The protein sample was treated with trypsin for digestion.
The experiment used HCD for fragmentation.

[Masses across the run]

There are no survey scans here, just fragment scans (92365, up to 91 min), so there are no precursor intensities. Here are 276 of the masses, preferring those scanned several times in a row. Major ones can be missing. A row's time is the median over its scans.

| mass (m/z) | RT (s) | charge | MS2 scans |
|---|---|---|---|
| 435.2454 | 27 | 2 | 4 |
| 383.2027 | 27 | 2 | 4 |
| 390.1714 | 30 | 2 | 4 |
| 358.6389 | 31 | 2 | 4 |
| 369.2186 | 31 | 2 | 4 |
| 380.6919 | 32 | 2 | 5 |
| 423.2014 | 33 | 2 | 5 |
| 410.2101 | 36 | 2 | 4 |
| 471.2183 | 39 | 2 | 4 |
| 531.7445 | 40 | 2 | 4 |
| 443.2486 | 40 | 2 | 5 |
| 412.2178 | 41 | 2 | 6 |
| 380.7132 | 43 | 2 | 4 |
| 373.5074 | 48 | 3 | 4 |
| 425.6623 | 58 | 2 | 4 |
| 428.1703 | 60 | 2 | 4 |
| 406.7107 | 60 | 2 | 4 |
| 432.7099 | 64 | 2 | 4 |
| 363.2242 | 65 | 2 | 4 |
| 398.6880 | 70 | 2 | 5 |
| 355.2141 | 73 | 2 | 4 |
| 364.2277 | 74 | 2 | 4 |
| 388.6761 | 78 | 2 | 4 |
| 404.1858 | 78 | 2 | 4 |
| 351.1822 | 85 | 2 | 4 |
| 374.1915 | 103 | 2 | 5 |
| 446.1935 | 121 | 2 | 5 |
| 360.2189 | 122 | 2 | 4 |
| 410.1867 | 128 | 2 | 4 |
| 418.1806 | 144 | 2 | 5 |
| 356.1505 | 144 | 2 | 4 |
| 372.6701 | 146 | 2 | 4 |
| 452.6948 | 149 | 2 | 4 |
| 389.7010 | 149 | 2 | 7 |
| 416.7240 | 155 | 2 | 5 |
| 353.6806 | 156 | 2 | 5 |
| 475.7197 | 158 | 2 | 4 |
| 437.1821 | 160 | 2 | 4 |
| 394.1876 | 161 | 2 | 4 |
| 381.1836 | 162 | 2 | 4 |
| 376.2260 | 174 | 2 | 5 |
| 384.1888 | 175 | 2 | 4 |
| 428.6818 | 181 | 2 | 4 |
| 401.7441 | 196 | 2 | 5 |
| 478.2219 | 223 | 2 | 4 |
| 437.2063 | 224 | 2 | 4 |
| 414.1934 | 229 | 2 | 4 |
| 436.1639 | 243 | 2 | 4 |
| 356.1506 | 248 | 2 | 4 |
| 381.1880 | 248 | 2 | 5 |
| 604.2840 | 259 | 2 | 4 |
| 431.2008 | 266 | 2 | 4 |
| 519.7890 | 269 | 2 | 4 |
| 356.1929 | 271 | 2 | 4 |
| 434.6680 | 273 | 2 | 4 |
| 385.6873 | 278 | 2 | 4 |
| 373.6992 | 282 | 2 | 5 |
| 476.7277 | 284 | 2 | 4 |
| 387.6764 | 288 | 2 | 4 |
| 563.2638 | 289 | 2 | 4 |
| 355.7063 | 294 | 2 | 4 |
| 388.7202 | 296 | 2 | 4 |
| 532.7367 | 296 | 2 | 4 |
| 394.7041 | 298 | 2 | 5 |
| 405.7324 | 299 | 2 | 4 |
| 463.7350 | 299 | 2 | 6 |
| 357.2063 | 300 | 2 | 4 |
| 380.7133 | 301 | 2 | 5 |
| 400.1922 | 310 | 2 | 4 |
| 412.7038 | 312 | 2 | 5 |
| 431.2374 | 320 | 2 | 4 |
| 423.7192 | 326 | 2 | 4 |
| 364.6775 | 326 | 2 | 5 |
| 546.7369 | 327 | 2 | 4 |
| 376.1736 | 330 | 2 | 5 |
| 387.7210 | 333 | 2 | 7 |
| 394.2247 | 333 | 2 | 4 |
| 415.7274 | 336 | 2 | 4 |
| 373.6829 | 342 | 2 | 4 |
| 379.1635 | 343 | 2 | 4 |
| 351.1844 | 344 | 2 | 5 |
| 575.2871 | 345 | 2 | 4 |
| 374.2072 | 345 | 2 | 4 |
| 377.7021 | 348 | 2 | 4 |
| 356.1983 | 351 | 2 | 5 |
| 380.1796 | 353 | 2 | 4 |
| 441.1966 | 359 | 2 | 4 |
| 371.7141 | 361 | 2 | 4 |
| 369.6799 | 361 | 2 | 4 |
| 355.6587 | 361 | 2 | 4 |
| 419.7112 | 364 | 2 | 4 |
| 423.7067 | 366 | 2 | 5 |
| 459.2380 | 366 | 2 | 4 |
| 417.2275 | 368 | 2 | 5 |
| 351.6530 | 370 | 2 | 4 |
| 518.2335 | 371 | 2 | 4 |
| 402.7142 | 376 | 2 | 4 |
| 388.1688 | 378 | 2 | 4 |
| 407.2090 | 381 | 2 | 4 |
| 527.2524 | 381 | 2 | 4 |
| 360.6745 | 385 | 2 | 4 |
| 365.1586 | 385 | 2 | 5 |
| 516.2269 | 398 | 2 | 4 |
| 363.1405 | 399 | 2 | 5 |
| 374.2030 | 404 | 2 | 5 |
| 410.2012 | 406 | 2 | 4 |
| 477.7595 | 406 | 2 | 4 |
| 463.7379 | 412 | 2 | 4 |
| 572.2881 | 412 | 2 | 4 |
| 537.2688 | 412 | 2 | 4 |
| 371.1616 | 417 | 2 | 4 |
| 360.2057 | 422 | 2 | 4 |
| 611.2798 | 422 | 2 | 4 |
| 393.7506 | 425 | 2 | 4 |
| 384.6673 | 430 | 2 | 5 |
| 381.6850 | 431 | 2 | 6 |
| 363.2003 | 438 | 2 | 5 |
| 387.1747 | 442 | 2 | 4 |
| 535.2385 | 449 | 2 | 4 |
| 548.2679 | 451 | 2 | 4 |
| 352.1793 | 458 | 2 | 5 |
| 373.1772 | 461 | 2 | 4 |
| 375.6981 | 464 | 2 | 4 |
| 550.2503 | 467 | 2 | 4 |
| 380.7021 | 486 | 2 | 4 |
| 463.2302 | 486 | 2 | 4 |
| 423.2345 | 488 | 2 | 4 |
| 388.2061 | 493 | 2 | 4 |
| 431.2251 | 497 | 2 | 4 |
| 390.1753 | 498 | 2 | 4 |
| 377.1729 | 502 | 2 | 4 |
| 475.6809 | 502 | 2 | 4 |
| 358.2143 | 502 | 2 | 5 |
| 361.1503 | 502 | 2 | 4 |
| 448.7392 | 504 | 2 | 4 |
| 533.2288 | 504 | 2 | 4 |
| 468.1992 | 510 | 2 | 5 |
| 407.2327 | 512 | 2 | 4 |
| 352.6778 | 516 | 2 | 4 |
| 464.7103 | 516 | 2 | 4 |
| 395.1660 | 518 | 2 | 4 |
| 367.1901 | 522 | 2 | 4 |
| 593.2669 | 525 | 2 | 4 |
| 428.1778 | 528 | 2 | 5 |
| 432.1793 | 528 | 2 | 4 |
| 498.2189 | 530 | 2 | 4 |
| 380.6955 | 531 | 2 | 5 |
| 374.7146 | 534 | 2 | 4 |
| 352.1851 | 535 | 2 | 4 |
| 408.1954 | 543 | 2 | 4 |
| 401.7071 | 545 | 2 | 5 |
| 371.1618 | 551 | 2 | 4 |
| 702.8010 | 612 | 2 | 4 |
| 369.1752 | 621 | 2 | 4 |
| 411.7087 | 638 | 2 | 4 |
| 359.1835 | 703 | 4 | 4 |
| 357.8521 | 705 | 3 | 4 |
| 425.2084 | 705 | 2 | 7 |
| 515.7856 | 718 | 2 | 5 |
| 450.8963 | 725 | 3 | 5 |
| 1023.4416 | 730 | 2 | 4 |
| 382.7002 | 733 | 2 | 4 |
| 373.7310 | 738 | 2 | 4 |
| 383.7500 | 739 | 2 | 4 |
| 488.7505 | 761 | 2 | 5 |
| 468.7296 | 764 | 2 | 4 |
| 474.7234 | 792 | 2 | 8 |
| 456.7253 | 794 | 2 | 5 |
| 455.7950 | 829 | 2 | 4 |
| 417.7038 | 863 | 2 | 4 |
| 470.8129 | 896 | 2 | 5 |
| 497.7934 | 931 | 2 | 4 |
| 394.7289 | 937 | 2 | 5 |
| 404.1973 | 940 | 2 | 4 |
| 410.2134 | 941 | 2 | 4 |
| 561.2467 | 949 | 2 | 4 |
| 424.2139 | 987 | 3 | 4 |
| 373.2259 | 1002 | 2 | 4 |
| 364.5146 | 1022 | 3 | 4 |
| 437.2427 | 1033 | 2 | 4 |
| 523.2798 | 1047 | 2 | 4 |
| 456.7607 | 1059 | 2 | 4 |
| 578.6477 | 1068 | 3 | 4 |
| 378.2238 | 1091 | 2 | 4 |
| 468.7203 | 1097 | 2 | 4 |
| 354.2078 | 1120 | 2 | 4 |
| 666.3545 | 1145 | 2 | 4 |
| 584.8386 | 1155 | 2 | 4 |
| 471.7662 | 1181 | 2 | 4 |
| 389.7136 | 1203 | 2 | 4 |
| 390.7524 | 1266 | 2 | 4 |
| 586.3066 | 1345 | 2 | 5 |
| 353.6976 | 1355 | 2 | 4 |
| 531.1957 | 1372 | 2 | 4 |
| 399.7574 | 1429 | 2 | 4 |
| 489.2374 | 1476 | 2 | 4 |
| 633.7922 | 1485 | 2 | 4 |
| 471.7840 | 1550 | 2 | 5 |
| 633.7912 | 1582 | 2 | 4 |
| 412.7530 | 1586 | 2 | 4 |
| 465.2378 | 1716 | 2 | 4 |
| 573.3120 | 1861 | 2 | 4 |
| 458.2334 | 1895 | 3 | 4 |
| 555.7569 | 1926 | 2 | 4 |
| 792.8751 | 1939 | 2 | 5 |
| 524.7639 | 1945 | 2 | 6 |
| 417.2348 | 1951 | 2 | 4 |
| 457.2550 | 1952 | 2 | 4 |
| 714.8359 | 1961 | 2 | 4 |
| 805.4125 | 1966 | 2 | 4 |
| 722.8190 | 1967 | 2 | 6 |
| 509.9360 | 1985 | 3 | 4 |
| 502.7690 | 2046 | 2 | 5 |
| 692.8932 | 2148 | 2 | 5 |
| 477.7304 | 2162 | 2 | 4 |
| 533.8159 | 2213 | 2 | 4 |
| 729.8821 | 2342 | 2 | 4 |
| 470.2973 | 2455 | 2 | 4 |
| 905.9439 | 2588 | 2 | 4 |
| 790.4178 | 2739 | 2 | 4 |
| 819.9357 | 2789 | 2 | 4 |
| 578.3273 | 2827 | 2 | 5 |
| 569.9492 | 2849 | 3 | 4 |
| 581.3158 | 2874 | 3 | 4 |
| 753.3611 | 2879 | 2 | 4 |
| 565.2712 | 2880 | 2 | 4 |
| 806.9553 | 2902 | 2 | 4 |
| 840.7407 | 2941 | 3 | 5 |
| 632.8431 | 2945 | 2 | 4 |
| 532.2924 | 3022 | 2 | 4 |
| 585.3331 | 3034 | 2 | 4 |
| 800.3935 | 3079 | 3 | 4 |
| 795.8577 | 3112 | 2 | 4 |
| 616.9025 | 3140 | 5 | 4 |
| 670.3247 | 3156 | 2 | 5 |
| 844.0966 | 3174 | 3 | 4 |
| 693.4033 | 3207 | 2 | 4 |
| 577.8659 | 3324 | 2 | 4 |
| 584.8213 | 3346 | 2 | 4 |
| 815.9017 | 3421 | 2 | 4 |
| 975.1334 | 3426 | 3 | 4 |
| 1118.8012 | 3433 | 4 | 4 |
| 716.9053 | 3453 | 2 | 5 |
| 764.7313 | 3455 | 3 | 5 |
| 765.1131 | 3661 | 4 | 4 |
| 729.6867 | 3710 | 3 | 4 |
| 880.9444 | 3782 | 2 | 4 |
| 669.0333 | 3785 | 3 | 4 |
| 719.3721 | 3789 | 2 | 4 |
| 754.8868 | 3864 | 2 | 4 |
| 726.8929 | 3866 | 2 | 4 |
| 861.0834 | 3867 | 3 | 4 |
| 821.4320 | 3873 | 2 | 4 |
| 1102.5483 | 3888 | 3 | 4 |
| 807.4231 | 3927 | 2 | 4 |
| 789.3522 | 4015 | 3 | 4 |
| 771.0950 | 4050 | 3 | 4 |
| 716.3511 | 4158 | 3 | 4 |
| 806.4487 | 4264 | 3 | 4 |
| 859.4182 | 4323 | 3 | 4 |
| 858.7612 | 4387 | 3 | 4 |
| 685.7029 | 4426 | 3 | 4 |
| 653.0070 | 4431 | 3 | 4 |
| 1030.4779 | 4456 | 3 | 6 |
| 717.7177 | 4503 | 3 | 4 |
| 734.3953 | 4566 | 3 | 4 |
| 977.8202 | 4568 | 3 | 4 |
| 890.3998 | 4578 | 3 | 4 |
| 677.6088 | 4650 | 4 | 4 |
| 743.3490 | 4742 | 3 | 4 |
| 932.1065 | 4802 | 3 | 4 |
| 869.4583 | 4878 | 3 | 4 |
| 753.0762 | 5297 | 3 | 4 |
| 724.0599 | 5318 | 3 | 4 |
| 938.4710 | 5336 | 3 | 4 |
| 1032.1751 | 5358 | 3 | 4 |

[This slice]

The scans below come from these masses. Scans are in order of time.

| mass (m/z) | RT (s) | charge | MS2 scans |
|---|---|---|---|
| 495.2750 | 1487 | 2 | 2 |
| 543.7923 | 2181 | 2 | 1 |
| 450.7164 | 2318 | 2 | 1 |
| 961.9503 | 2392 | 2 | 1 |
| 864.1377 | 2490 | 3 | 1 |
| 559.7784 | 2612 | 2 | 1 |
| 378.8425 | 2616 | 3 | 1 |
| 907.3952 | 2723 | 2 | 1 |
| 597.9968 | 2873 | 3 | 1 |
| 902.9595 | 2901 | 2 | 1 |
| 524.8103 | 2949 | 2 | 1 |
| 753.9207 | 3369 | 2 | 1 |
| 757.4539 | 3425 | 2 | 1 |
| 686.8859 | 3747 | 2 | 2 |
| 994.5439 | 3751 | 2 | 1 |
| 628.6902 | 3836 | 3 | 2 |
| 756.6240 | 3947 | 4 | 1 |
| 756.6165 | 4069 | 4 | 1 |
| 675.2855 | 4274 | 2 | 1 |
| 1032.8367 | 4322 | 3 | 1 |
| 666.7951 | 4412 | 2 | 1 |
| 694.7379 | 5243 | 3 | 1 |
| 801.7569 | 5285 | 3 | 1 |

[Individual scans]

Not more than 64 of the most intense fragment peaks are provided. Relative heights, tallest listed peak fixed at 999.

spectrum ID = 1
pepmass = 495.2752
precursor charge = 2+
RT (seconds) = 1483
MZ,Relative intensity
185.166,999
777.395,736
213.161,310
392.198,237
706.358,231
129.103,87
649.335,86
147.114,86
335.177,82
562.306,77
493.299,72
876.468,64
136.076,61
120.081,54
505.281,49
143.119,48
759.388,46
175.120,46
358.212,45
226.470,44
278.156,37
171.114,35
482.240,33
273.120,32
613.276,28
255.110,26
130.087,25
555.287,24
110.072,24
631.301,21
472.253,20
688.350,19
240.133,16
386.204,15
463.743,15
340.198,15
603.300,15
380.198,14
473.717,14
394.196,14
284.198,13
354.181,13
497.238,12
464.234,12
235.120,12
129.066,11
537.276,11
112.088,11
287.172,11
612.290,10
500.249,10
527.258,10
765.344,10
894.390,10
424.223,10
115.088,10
Assigned peaks: 129.066 = int AG | 129.103 = y1-H2O | 130.087 = y1-NH3 | 143.119 = int VA-CO | 147.114 = y1 | 171.114 = int VA | 185.166 = a2 | 213.161 = b2 | 273.120 = int AGSG | 278.156 = y2 | 284.198 = b3 | 335.177 = y3 | 380.198 = y9-H2O 2+ | 392.198 = y4 | 505.281 = y5 | 562.306 = y6 | 649.335 = y7 | 688.350 = y8-H2O | 706.358 = y8 | 759.388 = y9-H2O | 777.395 = y9 | 876.468 = y10
Plausible peptides:
* LVAGSGIGGMK	99%

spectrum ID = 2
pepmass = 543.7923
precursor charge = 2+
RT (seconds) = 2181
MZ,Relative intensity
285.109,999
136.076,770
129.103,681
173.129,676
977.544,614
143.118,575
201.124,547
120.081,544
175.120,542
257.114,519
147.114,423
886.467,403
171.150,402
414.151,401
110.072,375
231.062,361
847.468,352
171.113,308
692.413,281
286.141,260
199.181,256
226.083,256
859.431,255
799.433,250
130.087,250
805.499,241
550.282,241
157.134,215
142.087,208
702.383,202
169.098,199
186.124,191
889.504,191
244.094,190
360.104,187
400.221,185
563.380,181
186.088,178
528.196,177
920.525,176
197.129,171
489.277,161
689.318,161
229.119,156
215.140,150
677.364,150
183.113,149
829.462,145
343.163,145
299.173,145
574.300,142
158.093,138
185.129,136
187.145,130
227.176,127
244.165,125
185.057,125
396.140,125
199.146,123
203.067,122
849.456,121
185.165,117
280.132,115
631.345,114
Assigned peaks: 158.093 = y1-NH3 | 173.129 = a2 | 175.120 = y1 | 183.113 = b2-H2O | 201.124 = b2 | 400.221 = y7 2+ | 631.345 = y5 | 702.383 = y6 | 799.433 = y7 | 886.467 = y8
Plausible peptides:
* TVSPADDILR	70%
* TVSPADDLLR	30%
Leucine and isoleucine cannot be told apart here.

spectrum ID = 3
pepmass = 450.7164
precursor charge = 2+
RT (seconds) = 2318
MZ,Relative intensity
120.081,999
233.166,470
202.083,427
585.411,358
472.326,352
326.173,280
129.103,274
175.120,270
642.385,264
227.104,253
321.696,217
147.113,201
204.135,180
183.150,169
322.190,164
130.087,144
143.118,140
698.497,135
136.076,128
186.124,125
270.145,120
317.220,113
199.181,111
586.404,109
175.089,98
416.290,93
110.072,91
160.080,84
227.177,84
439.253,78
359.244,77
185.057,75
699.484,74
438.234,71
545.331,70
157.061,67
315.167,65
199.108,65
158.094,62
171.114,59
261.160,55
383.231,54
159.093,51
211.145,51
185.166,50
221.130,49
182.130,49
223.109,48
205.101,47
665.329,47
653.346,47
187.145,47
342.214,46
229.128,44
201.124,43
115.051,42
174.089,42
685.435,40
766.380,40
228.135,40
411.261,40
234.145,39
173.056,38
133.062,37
Assigned peaks: 120.081 = immonium F | 129.103 = y1-H2O | 130.087 = y1-NH3 | 147.113 = y1 | 159.093 = immonium W | 186.124 = y2-H2O | 204.135 = y2 | 438.234 = y4
Plausible peptides:
* FWESFGK	35%

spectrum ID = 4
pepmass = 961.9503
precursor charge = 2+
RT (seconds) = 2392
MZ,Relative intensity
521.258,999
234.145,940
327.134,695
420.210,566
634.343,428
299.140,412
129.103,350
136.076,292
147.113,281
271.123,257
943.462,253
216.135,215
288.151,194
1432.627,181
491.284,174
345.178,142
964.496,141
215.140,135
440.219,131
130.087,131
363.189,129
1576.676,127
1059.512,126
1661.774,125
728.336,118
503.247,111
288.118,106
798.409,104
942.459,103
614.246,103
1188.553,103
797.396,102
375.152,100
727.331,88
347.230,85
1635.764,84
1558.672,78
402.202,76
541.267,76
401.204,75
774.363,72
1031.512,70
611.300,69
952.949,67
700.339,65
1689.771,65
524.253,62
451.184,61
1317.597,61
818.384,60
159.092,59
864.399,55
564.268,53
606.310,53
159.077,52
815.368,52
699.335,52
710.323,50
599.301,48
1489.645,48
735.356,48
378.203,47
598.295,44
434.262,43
Assigned peaks: 129.103 = y1-H2O | 130.087 = y1-NH3 | 136.076 = immonium Y | 147.113 = y1 | 159.092 = immonium W | 216.135 = y2-H2O | 234.145 = y2 | 271.123 = b2-NH3 | 288.151 = b2 | 345.178 = int GSLS | 347.230 = y3 | 434.262 = y4 | 491.284 = y5 | 521.258 = b8-H2O 2+ | 606.310 = y6 | 611.300 = b5 | 735.356 = y7 | 774.363 = b6 | 818.384 = y14 2+ | 864.399 = y8 | 952.949 = parent-H2O 2+ | 1031.512 = a8 | 1059.512 = b8 | 1188.553 = b9 | 1317.597 = b10 | 1432.627 = b11 | 1489.645 = b12 | 1558.672 = b13-H2O | 1576.676 = b13 | 1635.764 = y14 | 1661.774 = a14 | 1689.771 = b14
Plausible peptides:
* MRPPEYWVEEDGSLSK	70%
* MRPPEYWVEEDGSISK	30%
Leucine and isoleucine cannot be told apart here.

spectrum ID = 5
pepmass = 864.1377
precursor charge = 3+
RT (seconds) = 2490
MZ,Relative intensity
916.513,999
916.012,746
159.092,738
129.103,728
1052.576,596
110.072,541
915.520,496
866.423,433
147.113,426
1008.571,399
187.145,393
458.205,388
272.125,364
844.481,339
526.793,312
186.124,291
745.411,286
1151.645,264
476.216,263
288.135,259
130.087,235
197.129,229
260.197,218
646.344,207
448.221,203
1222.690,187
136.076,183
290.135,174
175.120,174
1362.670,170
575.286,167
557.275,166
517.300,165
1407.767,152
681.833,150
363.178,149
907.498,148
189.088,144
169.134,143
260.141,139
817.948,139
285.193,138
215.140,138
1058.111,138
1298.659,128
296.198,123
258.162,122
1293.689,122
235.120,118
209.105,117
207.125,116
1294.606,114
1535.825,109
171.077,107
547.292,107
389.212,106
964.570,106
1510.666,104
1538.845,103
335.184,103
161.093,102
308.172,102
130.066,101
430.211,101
Assigned peaks: 110.072 = immonium H | 129.103 = y1-H2O | 130.087 = y1-NH3 | 147.113 = y1 | 159.092 = immonium W | 161.093 = a2 | 169.134 = int PV-CO | 171.077 = b2-H2O | 186.124 = int GK | 189.088 = b2 | 197.129 = int PV | 209.105 = int HA | 260.141 = int TW-CO | 260.197 = y2 | 272.125 = b3-H2O | 285.193 = int VGK | 288.135 = int TW | 290.135 = b3 | 296.198 = int PVV | 308.172 = int AVH | 448.221 = a4 | 458.205 = b4-H2O | 476.216 = b4 | 517.300 = y4 | 526.793 = y9 2+ | 547.292 = a5 | 557.275 = b5-H2O | 575.286 = b5 | 646.344 = y5 | 745.411 = y6 | 817.948 = y15 2+ | 844.481 = y7 | 907.498 = y17-NH3 2+ | 915.520 = y8 | 916.012 = y17 2+ | 916.513 = y17 2+ iso1 | 1008.571 = y19 2+ | 1052.576 = y9 | 1058.111 = y20 2+ | 1151.645 = y10 | 1222.690 = y11 | 1407.767 = y13 | 1535.825 = y14 | 1538.845 = b15
Plausible peptides:
* TSTWVGKPVVQNAAVHAVVEEQLK	99%

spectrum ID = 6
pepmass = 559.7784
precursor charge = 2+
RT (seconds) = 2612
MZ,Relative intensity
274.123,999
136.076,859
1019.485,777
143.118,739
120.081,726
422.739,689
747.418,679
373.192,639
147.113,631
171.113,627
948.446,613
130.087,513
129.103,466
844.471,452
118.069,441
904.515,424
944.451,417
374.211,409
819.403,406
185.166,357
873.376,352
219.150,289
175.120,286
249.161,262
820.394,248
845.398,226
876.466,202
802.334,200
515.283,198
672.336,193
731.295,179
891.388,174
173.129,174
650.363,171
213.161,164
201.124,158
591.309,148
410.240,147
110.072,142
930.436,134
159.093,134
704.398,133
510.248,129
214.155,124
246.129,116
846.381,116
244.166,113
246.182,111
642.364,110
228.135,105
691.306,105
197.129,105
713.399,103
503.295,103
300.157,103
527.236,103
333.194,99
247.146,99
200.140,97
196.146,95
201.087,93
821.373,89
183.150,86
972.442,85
Assigned peaks: 120.081 = immonium F | 129.103 = y1-H2O | 130.087 = y1-NH3 | 143.118 = a2 | 147.113 = y1 | 171.113 = b2 | 246.182 = y2 | 300.157 = b3 | 510.248 = y9 2+ | 672.336 = y6 | 731.295 = b6 | 802.334 = b7 | 819.403 = y7 | 873.376 = b8 | 930.436 = y8-H2O | 944.451 = a9 | 948.446 = y8 | 972.442 = b9 | 1019.485 = y9
Plausible peptides:
* VAEFFDAAVK + a sodium ion in place of a proton (+21.982 Da) (site open)	90%

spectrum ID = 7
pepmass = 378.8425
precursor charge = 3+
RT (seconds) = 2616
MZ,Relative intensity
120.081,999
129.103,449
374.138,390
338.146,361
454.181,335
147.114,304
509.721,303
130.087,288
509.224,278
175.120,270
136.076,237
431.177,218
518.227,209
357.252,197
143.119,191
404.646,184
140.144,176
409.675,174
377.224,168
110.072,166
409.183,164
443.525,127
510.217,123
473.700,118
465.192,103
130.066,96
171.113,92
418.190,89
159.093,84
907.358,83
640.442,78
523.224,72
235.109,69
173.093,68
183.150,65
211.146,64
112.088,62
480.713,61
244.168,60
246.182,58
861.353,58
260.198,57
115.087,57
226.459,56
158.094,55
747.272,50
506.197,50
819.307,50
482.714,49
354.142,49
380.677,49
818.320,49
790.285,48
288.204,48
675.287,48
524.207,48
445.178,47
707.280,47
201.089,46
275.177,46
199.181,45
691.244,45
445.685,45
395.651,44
Compared with scan 6, this peptide measures about 15.96 Da heavier. Recurring here: that scan's b2, y1 and y2. Shifted by that mass, divided by the ion's charge: that scan's b6 to 747.272, y9 2+ to 518.227.
Assigned peaks: 120.081 = immonium F | 129.103 = y1-H2O | 130.087 = y1-NH3 | 143.119 = a2 | 147.114 = y1 | 171.113 = b2 | 246.182 = y2 | 409.183 = y7-H2O 2+ | 409.675 = y7-NH3 2+ | 418.190 = y7 2+ | 473.700 = y8-H2O 2+ | 482.714 = y8 2+ | 509.224 = y9-H2O 2+ | 509.721 = y9-NH3 2+ | 518.227 = y9 2+ | 523.224 = y5-H2O | 524.207 = y5-NH3 | 747.272 = b6
Plausible peptides:
* VAEFFDAAVK + a calcium ion in place of two protons (+37.947 Da) (site open)	90%

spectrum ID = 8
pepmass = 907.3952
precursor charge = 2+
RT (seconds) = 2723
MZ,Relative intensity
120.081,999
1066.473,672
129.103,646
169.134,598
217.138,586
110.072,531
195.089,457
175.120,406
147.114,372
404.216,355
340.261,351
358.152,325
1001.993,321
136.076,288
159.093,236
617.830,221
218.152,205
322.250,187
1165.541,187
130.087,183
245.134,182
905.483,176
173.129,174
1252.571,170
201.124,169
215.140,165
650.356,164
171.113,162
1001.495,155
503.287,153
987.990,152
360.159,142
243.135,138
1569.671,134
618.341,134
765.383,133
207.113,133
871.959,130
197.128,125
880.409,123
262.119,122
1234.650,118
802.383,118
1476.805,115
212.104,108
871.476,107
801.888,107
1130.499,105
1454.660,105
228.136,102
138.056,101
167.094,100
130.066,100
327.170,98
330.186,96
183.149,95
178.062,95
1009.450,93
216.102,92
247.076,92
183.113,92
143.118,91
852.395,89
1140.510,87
Assigned peaks: 120.081 = immonium F | 129.103 = y1-H2O | 130.087 = y1-NH3 | 147.114 = y1 | 201.124 = y2-NH3 | 217.138 = a2 | 218.152 = y2 | 245.134 = b2 | 360.159 = b3 | 404.216 = y4 | 503.287 = y5 | 650.356 = y6 | 765.383 = y7 | 880.409 = y8 | 1009.450 = y9 | 1066.473 = y10 | 1165.541 = y11 | 1252.571 = y12 | 1569.671 = y15
Plausible peptides:
* IMDSDSVGEDDFVGEAK	99%

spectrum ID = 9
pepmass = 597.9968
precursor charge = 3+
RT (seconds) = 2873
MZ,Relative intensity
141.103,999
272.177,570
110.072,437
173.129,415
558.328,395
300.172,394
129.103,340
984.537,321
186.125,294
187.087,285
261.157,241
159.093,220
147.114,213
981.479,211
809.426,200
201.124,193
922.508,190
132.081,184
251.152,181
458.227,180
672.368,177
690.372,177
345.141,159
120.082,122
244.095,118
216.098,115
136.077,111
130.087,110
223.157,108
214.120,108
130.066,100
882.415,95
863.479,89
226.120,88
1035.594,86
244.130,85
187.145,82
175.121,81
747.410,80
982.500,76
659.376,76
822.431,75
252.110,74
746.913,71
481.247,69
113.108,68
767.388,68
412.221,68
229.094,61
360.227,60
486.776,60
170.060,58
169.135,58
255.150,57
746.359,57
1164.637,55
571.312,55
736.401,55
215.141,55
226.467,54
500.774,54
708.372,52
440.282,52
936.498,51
Assigned peaks: 110.072 = immonium H | 129.103 = y1-H2O | 130.087 = y1-NH3 | 147.114 = y1 | 159.093 = immonium W | 244.130 = y2-NH3 | 261.157 = y2 | 272.177 = a2 | 300.172 = b2 | 345.141 = int TNE | 360.227 = y3 | 412.221 = int NPTV | 458.227 = int ITNE | 558.328 = y5 | 672.368 = y6 | 690.372 = y12 2+ | 708.372 = b12-NH3 2+ | 746.913 = y13 2+ | 747.410 = y13 2+ iso1 | 809.426 = y7 | 922.508 = y8 | 1035.594 = y9 | 1164.637 = y10
Plausible peptides:
* LWITNEIIHNPTVNK	70%
* IWITNEIIHNPTVNK	30%
Leucine and isoleucine cannot be told apart here.

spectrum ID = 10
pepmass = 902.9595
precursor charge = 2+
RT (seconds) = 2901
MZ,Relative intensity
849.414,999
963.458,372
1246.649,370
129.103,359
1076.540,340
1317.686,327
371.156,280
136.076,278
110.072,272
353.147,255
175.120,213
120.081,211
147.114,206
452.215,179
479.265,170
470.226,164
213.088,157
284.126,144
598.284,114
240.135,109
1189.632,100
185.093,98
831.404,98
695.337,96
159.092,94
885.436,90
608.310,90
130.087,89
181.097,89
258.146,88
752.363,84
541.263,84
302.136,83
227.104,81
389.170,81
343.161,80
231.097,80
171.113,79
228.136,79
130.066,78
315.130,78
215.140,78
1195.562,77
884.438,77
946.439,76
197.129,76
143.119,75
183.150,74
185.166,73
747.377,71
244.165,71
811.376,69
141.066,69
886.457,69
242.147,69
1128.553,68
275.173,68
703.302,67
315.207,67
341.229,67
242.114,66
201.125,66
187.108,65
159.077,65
Assigned peaks: 120.081 = immonium F | 129.103 = y1-H2O | 130.087 = y1-NH3 | 141.066 = int AS-H2O | 143.119 = int VA-CO | 147.114 = y1 | 159.077 = int AS | 171.113 = int VA | 187.108 = int SV | 213.088 = b2-H2O | 228.136 = int IN | 231.097 = b2 | 242.114 = int PGS | 258.146 = y2-NH3 | 275.173 = y2 | 284.126 = b3-H2O | 302.136 = b3 | 371.156 = b4-H2O | 389.170 = b4 | 470.226 = b5-H2O | 479.265 = y4 | 541.263 = b6-H2O | 598.284 = b7-H2O | 608.310 = y5 | 695.337 = y6 | 752.363 = y7 | 831.404 = y8-H2O | 849.414 = y8 | 946.439 = y9-NH3 | 963.458 = y9 | 1076.540 = y10 | 1189.632 = y11 | 1246.649 = y12 | 1317.686 = y13
Plausible peptides:
* ETASVAGIINPGSEGFQK	75%

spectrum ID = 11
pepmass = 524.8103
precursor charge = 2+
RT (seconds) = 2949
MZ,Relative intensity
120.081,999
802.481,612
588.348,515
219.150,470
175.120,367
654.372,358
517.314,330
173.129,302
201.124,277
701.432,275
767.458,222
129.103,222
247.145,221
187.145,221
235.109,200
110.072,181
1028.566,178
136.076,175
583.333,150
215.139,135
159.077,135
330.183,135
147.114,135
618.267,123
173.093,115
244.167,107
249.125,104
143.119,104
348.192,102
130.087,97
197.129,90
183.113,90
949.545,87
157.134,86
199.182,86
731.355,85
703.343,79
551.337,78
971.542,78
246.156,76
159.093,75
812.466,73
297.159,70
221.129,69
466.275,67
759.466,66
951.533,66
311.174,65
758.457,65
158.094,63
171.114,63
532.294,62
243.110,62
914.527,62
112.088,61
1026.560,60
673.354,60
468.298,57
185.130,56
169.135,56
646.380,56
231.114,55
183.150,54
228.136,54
Assigned peaks: 112.088 = immonium R-NH3 | 120.081 = immonium F | 143.119 = int GL-CO | 157.134 = int LA-CO | 158.094 = y1-NH3 | 171.114 = int GL | 173.093 = int TA | 175.120 = y1 | 185.130 = int LA | 187.145 = int TL-CO | 197.129 = int TL-H2O | 215.139 = int TL | 219.150 = a2 | 221.129 = int FT-CO | 231.114 = int FT-H2O | 246.156 = y2 | 247.145 = b2 | 249.125 = int FT | 330.183 = b3-H2O | 348.192 = b3 | 466.275 = y9-H2O 2+ | 517.314 = y5 | 588.348 = y6 | 701.432 = y7 | 802.481 = y8 | 949.545 = y9
Plausible peptides:
* VFTLAGLTAR	99%
Probably co-isolated: ISITGAGGFIASHIAR/3 at m/z 524.29, with 201.124 = b2 | 583.333 = y5 | 654.372 = y6 | 767.458 = y7 | 914.527 = y8 | 971.542 = y9 | 1028.566 = y10

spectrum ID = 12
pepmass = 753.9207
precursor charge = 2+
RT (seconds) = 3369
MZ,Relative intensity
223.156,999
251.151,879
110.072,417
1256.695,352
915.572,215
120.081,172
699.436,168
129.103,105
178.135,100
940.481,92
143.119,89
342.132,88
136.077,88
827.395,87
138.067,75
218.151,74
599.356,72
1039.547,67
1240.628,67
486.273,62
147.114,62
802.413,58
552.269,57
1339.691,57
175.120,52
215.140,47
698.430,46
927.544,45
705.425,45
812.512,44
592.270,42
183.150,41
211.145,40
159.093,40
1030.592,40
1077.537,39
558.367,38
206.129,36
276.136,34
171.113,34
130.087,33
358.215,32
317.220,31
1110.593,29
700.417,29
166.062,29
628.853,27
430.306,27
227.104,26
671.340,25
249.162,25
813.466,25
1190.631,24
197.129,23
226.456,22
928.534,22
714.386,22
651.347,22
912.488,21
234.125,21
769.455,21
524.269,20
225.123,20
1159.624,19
Assigned peaks: 110.072 = immonium H | 120.081 = immonium F | 129.103 = y1-H2O | 130.087 = y1-NH3 | 143.119 = int VA-CO | 147.114 = y1 | 171.113 = int VA | 183.150 = int LP-CO | 211.145 = int LP | 218.151 = y2 | 223.156 = a2 | 227.104 = int PE | 251.151 = b2 | 276.136 = int FQ | 317.220 = y3 | 342.132 = int PED | 358.215 = int PLF | 430.306 = y4 | 486.273 = int PLFQ | 552.269 = int PEDPL | 558.367 = y5 | 592.270 = b5 | 599.356 = int PLFQL | 628.853 = y11 2+ | 698.430 = int PLFQLV | 705.425 = y6 | 802.413 = b7 | 915.572 = y8 | 1030.592 = y9 | 1077.537 = b9 | 1159.624 = y10 | 1190.631 = b10 | 1256.695 = y11
Plausible peptides:
* HLPEDPLFQLVAK	99%

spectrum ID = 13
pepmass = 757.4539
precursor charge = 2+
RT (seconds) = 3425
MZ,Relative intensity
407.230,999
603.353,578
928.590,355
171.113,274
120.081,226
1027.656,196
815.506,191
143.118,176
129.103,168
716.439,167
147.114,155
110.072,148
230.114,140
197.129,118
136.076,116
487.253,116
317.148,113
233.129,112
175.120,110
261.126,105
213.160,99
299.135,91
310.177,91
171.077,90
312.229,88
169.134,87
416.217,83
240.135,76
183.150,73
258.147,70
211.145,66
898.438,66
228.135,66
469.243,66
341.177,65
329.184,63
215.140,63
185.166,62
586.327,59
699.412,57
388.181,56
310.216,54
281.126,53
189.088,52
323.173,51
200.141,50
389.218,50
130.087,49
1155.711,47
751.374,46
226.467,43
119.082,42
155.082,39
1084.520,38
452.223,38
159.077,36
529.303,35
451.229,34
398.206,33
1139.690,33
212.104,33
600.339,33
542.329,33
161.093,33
Assigned peaks: 129.103 = y1-H2O | 130.087 = y1-NH3 | 136.076 = immonium Y | 143.118 = a2 | 147.114 = y1 | 159.077 = int AS | 161.093 = int ST-CO | 169.134 = int PV-CO | 171.077 = int ST-H2O | 171.113 = b2 | 183.150 = int IP-CO | 185.166 = int VI-CO | 189.088 = int ST | 197.129 = int PV | 200.141 = int QV-CO | 211.145 = int IP | 212.104 = int TQ-H2O | 213.160 = int VI | 228.135 = int QV | 230.114 = int TQ | 233.129 = int PY-CO | 240.135 = b3-H2O | 258.147 = b3 | 261.126 = int PY | 299.135 = int STQ-H2O | 310.177 = y2 | 310.216 = int VIP | 312.229 = int VIV | 317.148 = int STQ | 329.184 = int TQV | 388.181 = int ASTQ | 389.218 = y3-H2O | 407.230 = y3 | 416.217 = int STQV | 469.243 = b5-H2O | 487.253 = b5 | 586.327 = b6 | 603.353 = y5 | 699.412 = b7 | 716.439 = y6 | 815.506 = y7 | 928.590 = y8 | 1027.656 = y9 | 1155.711 = y10
Plausible peptides:
* VASTQVIVIPVPYK	99%

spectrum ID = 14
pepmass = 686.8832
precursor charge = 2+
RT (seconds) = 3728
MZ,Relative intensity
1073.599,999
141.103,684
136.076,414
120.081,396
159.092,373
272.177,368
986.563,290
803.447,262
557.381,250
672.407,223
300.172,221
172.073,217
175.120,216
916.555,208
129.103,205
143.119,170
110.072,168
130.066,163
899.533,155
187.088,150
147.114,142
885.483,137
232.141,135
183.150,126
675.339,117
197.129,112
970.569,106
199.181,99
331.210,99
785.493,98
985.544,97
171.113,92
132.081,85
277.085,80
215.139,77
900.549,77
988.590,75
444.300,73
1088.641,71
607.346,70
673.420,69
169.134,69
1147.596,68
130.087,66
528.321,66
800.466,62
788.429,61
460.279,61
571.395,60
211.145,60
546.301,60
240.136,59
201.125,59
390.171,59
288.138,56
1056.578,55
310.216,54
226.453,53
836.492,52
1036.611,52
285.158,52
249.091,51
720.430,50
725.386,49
Assigned peaks: 159.092 = immonium W | 175.120 = y1 | 232.141 = y2 | 272.177 = a2 | 300.172 = b2 | 331.210 = y3 | 444.300 = y4 | 557.381 = y5 | 672.407 = y6 | 785.493 = y7 | 899.533 = y8 | 986.563 = y9 | 1056.578 = y10-NH3 | 1073.599 = y10
Plausible peptides:
* LWSSNLDLIVGR	70%
* IWSSNLDLIVGR	30%
Leucine and isoleucine cannot be told apart here.
Probably co-isolated: GNLTAPVLFALEK/2 at m/z 686.90, with 147.114 = y1 | 172.073 = b2 | 285.158 = b3 | 460.279 = y4 | 607.346 = y5 | 720.430 = y6 | 916.555 = y8 | 1088.641 = y10

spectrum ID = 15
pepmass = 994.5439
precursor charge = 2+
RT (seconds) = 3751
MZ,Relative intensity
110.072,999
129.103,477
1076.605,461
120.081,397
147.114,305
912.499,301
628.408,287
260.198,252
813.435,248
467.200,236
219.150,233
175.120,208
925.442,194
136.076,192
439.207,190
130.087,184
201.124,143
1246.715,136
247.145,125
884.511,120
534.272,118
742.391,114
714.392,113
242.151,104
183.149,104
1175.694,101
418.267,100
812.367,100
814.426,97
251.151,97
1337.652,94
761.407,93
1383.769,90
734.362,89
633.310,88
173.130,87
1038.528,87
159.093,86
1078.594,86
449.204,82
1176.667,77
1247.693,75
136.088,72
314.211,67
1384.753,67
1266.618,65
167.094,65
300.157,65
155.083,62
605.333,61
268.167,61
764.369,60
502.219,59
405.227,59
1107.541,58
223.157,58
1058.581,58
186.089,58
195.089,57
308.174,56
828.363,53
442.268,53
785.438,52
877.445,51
Assigned peaks: 110.072 = immonium H | 129.103 = y1-H2O | 130.087 = y1-NH3 | 136.076 = immonium Y | 147.114 = y1 | 173.130 = a2 | 201.124 = b2 | 242.151 = int LQ | 260.198 = y2 | 268.167 = int AVP | 308.174 = int HAV | 314.211 = b3 | 405.227 = int HAVP | 418.267 = y4 | 442.268 = b4 | 449.204 = int PSYT | 605.333 = b5 | 628.408 = y6 | 714.392 = a6 | 742.391 = b6 | 785.438 = a7 | 813.435 = b7 | 814.426 = b15 2+ | 912.499 = b8 | 1076.605 = y10 | 1246.715 = y12 | 1383.769 = y13
Plausible peptides:
* SLLQYHAVPSYTPIGTLK	99%

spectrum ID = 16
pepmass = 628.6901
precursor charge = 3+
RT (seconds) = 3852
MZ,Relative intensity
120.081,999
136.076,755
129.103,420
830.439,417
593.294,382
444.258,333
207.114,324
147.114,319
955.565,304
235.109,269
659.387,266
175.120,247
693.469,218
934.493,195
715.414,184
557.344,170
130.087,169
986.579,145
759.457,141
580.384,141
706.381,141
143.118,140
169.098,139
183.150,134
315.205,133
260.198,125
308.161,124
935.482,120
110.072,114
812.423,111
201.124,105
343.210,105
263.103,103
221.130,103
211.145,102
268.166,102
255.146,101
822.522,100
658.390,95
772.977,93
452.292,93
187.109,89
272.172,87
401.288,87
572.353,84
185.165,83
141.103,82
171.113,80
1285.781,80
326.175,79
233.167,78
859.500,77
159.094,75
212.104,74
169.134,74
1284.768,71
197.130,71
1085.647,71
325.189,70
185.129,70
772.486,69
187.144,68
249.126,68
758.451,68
Assigned peaks: 120.081 = immonium F | 175.120 = y1 | 255.146 = y2-NH3 | 268.166 = int PGL | 272.172 = y2 | 343.210 = y3 | 444.258 = y4 | 452.292 = int PGLIA | 557.344 = y5 | 580.384 = b6 | 658.390 = y6 | 693.469 = b7 | 715.414 = y7 | 812.423 = y8-H2O | 822.522 = b8-H2O | 830.439 = y8 | 955.565 = b9
Plausible peptides:
* KPGLIALFDVDGTLTAPR	99%

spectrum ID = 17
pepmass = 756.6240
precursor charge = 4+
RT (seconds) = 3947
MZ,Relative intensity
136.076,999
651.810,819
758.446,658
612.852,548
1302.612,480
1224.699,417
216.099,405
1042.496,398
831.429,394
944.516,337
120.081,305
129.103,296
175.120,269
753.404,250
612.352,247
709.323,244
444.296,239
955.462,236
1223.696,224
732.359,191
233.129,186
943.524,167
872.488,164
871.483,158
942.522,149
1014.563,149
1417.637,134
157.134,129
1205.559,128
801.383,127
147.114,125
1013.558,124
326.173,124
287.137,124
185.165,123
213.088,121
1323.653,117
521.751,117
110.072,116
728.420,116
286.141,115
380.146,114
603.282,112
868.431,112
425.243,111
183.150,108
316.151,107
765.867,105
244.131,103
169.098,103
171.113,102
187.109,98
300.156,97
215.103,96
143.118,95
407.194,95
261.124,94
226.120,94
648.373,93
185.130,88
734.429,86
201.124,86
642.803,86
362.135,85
Assigned peaks: 110.072 = immonium H | 136.076 = immonium Y | 143.118 = int VA-CO | 157.134 = int AL-CO | 171.113 = int VA | 175.120 = y1 | 185.130 = int AL | 187.109 = int DV-CO | 213.088 = int PD | 215.103 = int DV | 226.120 = b2-H2O | 233.129 = int YP-CO | 244.131 = b2 | 261.124 = int YP | 286.141 = int DVA | 300.156 = int ALD | 316.151 = int TDV | 326.173 = int PDL | 362.135 = int YTD-H2O | 380.146 = int YTD | 407.194 = b3 | 425.243 = int PDLV | 444.296 = y4 | 521.751 = y10 2+ | 603.282 = y11 2+ | 642.803 = y12-H2O 2+ | 651.810 = y12 2+ | 709.323 = y13 2+ | 732.359 = b6 | 753.404 = y7 | 765.867 = y14 2+ | 801.383 = y15 2+ | 831.429 = b7 | 868.431 = y8 | 944.516 = b8 | 955.462 = y9 | 1042.496 = y10 | 1205.559 = y11 | 1302.612 = y12 | 1323.653 = b11 | 1417.637 = y13
Plausible peptides:
* DKYPDLVIYTDVALDPYSSDGHDGIVR	70%
* DKYPDIVIYTDVALDPYSSDGHDGIVR	30%
Leucine and isoleucine cannot be told apart here.

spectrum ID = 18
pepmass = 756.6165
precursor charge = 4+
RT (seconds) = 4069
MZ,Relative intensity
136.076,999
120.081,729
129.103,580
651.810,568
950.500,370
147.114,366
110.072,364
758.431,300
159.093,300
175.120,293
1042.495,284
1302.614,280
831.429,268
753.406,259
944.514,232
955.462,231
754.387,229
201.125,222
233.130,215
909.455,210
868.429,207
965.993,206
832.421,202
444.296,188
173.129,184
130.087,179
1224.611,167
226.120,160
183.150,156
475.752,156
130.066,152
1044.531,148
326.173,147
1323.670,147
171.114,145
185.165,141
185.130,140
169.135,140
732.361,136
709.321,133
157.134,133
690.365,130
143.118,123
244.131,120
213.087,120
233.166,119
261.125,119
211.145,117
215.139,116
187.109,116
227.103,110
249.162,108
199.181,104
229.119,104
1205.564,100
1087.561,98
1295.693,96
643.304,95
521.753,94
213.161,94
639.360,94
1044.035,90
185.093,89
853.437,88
Assigned peaks: 110.072 = immonium H | 136.076 = immonium Y | 143.118 = int VA-CO | 157.134 = int AL-CO | 171.114 = int VA | 175.120 = y1 | 185.093 = int PD-CO | 185.130 = int AL | 185.165 = int LV-CO | 201.125 = int DL-CO | 213.087 = int PD | 213.161 = int LV | 226.120 = b2-H2O | 227.103 = b2-NH3 | 229.119 = int DL | 233.130 = int YP-CO | 244.131 = b2 | 261.125 = int YP | 326.173 = int PDL | 444.296 = y4 | 521.753 = y10 2+ | 643.304 = y12-NH3 2+ | 651.810 = y12 2+ | 709.321 = y13 2+ | 732.361 = b6 | 753.406 = y7 | 831.429 = b7 | 868.429 = y8 | 944.514 = b8 | 955.462 = y9 | 1042.495 = y10 | 1205.564 = y11 | 1302.614 = y12
Plausible peptides:
* DKYPDLVIYTDVALDPYSSDGHDGIVR	60%
* DKYPDIVIYTDVALDPYSSDGHDGIVR	25%
Leucine and isoleucine cannot be told apart here.

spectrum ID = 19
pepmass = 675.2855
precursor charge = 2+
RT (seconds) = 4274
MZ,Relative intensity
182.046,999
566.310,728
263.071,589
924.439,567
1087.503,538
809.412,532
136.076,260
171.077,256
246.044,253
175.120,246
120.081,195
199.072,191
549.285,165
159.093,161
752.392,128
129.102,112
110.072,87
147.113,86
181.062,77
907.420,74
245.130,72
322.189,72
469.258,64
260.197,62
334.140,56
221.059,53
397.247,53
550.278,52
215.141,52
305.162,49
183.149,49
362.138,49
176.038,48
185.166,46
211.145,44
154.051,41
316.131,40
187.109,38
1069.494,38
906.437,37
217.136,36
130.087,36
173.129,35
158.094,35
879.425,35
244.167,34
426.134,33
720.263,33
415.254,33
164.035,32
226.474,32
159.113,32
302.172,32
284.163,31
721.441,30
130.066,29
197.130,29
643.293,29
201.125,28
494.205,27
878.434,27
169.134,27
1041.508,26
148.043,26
Assigned peaks: 120.081 = immonium F | 136.076 = immonium Y | 158.094 = y1-NH3 | 159.093 = immonium W | 175.120 = y1 | 199.072 = b2-CH4SO | 217.136 = int PF-CO | 245.130 = int PF | 263.071 = b2 | 305.162 = y2-NH3 | 322.189 = y2 | 362.138 = b3-CH4SO | 426.134 = b3 | 469.258 = y3 | 549.285 = y4-NH3 | 566.310 = y4 | 720.263 = b6-CH4SO | 752.392 = y5 | 809.412 = y6 | 907.420 = y7-NH3 | 924.439 = y7 | 1087.503 = y8
Plausible peptides:
* DM(ox)YN(deam)GWPFFR	99%

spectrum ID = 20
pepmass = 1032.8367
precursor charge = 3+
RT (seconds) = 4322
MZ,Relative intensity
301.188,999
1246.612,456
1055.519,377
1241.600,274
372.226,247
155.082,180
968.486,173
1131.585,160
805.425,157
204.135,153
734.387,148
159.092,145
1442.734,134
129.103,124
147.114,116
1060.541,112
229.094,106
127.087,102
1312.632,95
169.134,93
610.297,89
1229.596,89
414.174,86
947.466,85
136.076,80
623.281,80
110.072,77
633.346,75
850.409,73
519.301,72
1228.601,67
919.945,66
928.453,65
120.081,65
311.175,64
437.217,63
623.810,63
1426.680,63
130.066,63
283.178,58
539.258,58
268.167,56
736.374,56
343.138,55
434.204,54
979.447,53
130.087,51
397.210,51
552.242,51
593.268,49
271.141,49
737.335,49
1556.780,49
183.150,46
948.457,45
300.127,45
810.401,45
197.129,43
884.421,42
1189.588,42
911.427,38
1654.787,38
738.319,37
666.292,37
Assigned peaks: 110.072 = immonium H | 120.081 = immonium F | 127.087 = a2 | 129.103 = y1-H2O | 130.087 = y1-NH3 | 136.076 = immonium Y | 147.114 = y1 | 155.082 = b2 | 159.092 = immonium W | 169.134 = int PV-CO | 197.129 = int PV | 204.135 = y2 | 229.094 = int NN | 268.167 = b3 | 283.178 = y3-H2O | 301.188 = y3 | 311.175 = int PVN | 343.138 = int NNN | 372.226 = y4 | 397.210 = b4 | 414.174 = int NNNA | 434.204 = int ATNF | 437.217 = int LADH | 539.258 = int PVNNN | 610.297 = int PVNNNA | 623.810 = b12 2+ | 734.387 = y7 | 805.425 = y8 | 810.401 = b8 | 884.421 = b17-NH3 2+ | 919.945 = b18-NH3 2+ | 928.453 = b18 2+ | 947.466 = b9 | 968.486 = y9 | 1055.519 = y10 | 1060.541 = b10 | 1131.585 = b11 | 1228.601 = b12-H2O | 1229.596 = b12-NH3 | 1241.600 = y11 | 1246.612 = b12 | 1312.632 = y12 | 1426.680 = y13 | 1442.734 = b14 | 1556.780 = b15
Plausible peptides:
* GPLENLADHLADPVNNNAWSYATNFAPGK	75%

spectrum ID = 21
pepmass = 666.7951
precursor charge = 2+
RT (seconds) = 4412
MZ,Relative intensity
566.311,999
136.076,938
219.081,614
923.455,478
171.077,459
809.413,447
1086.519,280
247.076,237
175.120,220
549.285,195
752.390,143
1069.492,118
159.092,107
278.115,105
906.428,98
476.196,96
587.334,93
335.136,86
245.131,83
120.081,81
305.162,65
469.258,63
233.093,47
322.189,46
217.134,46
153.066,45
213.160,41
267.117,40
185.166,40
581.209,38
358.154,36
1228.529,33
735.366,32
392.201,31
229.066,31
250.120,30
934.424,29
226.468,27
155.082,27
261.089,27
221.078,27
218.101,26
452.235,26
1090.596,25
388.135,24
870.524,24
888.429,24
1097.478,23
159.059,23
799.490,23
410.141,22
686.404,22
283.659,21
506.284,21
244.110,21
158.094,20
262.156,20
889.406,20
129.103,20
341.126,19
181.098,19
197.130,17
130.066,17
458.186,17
Relative to scan 19, this peptide measures about 16.98 Da lighter. Shared peaks include scan 19's y1, y2, y3, y4, y5 and y6.
Assigned peaks: 120.081 = immonium F | 136.076 = immonium Y | 158.094 = y1-NH3 | 159.092 = immonium W | 175.120 = y1 | 217.134 = int PF-CO | 219.081 = a2 | 229.066 = b2-H2O | 244.110 = int GW | 245.131 = int PF | 247.076 = b2 | 250.120 = int YN-CO | 278.115 = int YN | 305.162 = y2-NH3 | 322.189 = y2 | 335.136 = int YNG | 358.154 = int NGW | 392.201 = int PFF | 410.141 = b3 | 452.235 = y3-NH3 | 469.258 = y3 | 549.285 = y4-NH3 | 566.311 = y4 | 581.209 = b5 | 735.366 = y5-NH3 | 752.390 = y5 | 809.413 = y6 | 906.428 = y7-NH3 | 923.455 = y7 | 1069.492 = y8-NH3 | 1086.519 = y8
Plausible peptides:
* DMYNGWPFFR	99%

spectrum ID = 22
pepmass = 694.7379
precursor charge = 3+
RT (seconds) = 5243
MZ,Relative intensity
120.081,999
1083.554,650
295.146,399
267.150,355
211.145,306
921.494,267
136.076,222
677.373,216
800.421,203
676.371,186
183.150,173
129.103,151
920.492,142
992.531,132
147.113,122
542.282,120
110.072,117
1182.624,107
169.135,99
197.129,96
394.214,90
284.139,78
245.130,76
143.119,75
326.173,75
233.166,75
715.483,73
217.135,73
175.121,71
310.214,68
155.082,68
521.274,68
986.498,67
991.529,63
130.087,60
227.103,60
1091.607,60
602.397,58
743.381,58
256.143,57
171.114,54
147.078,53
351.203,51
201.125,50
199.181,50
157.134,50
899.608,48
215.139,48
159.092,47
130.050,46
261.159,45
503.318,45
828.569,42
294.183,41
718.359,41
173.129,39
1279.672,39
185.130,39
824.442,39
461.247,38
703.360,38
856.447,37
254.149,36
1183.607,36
Assigned peaks: 120.081 = immonium F | 129.103 = y1-H2O | 130.087 = y1-NH3 | 147.113 = y1 | 155.082 = b2 | 503.318 = y5 | 602.397 = y6 | 715.483 = y7 | 743.381 = b8 | 828.569 = y8 | 856.447 = b9 | 899.608 = y9 | 1183.607 = b13
Plausible peptides:
* GPIADAFALNAAAALLVSGLVK	90%

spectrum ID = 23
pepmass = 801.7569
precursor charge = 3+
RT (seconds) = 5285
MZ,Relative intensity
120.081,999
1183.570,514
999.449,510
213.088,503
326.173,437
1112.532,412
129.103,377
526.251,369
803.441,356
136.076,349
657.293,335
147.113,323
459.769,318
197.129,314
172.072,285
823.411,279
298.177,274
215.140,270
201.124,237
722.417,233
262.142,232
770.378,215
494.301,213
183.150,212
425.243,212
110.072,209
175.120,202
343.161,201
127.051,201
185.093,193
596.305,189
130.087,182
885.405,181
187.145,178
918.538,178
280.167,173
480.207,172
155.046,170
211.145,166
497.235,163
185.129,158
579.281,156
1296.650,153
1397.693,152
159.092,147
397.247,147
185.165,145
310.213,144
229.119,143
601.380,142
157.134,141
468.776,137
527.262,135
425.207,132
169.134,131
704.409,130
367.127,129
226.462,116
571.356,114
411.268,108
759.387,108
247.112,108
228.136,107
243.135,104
Assigned peaks: 129.103 = y1-H2O | 130.087 = y1-NH3 | 136.076 = immonium Y | 147.113 = y1 | 155.046 = b2-NH3 | 172.072 = b2 | 262.142 = y2 | 280.167 = int PSI-H2O | 298.177 = int PSI | 310.213 = int IVP | 326.173 = int PDI | 343.161 = int LND | 367.127 = b4-NH3 | 397.247 = int IVPS | 425.207 = y3 | 425.243 = int PDIV | 480.207 = b5-NH3 | 497.235 = b5 | 526.251 = y4 | 579.281 = b6-NH3 | 596.305 = b6 | 657.293 = y5 | 770.378 = y6 | 803.441 = y14-H2O 2+ | 885.405 = y7 | 999.449 = y8 | 1112.532 = y9 | 1183.570 = y10 | 1296.650 = y11 | 1397.693 = y12
Plausible peptides:
* GNPDIVPSILTLALNDIMTYDK	99%

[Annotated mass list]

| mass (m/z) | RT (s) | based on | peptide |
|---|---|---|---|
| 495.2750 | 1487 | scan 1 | LVAGSGIGGMK |
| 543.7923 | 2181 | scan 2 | TVSPADDILR (I or L uncertain) |
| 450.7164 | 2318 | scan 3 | FWESFGK (only a guess) |
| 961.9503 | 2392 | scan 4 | MRPPEYWVEEDGSLSK (I or L uncertain) |
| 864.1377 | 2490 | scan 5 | TSTWVGKPVVQNAAVHAVVEEQLK |
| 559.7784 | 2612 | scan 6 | VAEFFDAAVK, carrying a sodium ion in place of a proton (+21.982 Da) at an undetermined site |
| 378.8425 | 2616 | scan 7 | VAEFFDAAVK + a calcium ion in place of two protons (+37.947 Da) (site open) |
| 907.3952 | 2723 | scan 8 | IMDSDSVGEDDFVGEAK |
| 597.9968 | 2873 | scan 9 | LWITNEIIHNPTVNK (I or L uncertain) |
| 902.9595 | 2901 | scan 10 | ETASVAGIINPGSEGFQK (uncertain) |
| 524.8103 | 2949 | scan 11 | VFTLAGLTAR |
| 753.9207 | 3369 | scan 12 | HLPEDPLFQLVAK |
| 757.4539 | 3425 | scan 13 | VASTQVIVIPVPYK |
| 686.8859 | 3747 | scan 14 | LWSSNLDLIVGR (I or L uncertain) |
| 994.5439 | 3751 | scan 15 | SLLQYHAVPSYTPIGTLK |
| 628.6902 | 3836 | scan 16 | KPGLIALFDVDGTLTAPR |
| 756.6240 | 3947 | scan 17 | DKYPDLVIYTDVALDPYSSDGHDGIVR (I or L uncertain) |
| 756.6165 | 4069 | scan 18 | DKYPDLVIYTDVALDPYSSDGHDGIVR (I or L uncertain) |
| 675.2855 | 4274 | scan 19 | DM(ox)YN(deam)GWPFFR |
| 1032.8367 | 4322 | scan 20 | GPLENLADHLADPVNNNAWSYATNFAPGK (uncertain) |
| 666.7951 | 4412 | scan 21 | DMYNGWPFFR |
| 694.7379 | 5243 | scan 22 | GPIADAFALNAAAALLVSGLVK |
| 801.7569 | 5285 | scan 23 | GNPDIVPSILTLALNDIMTYDK |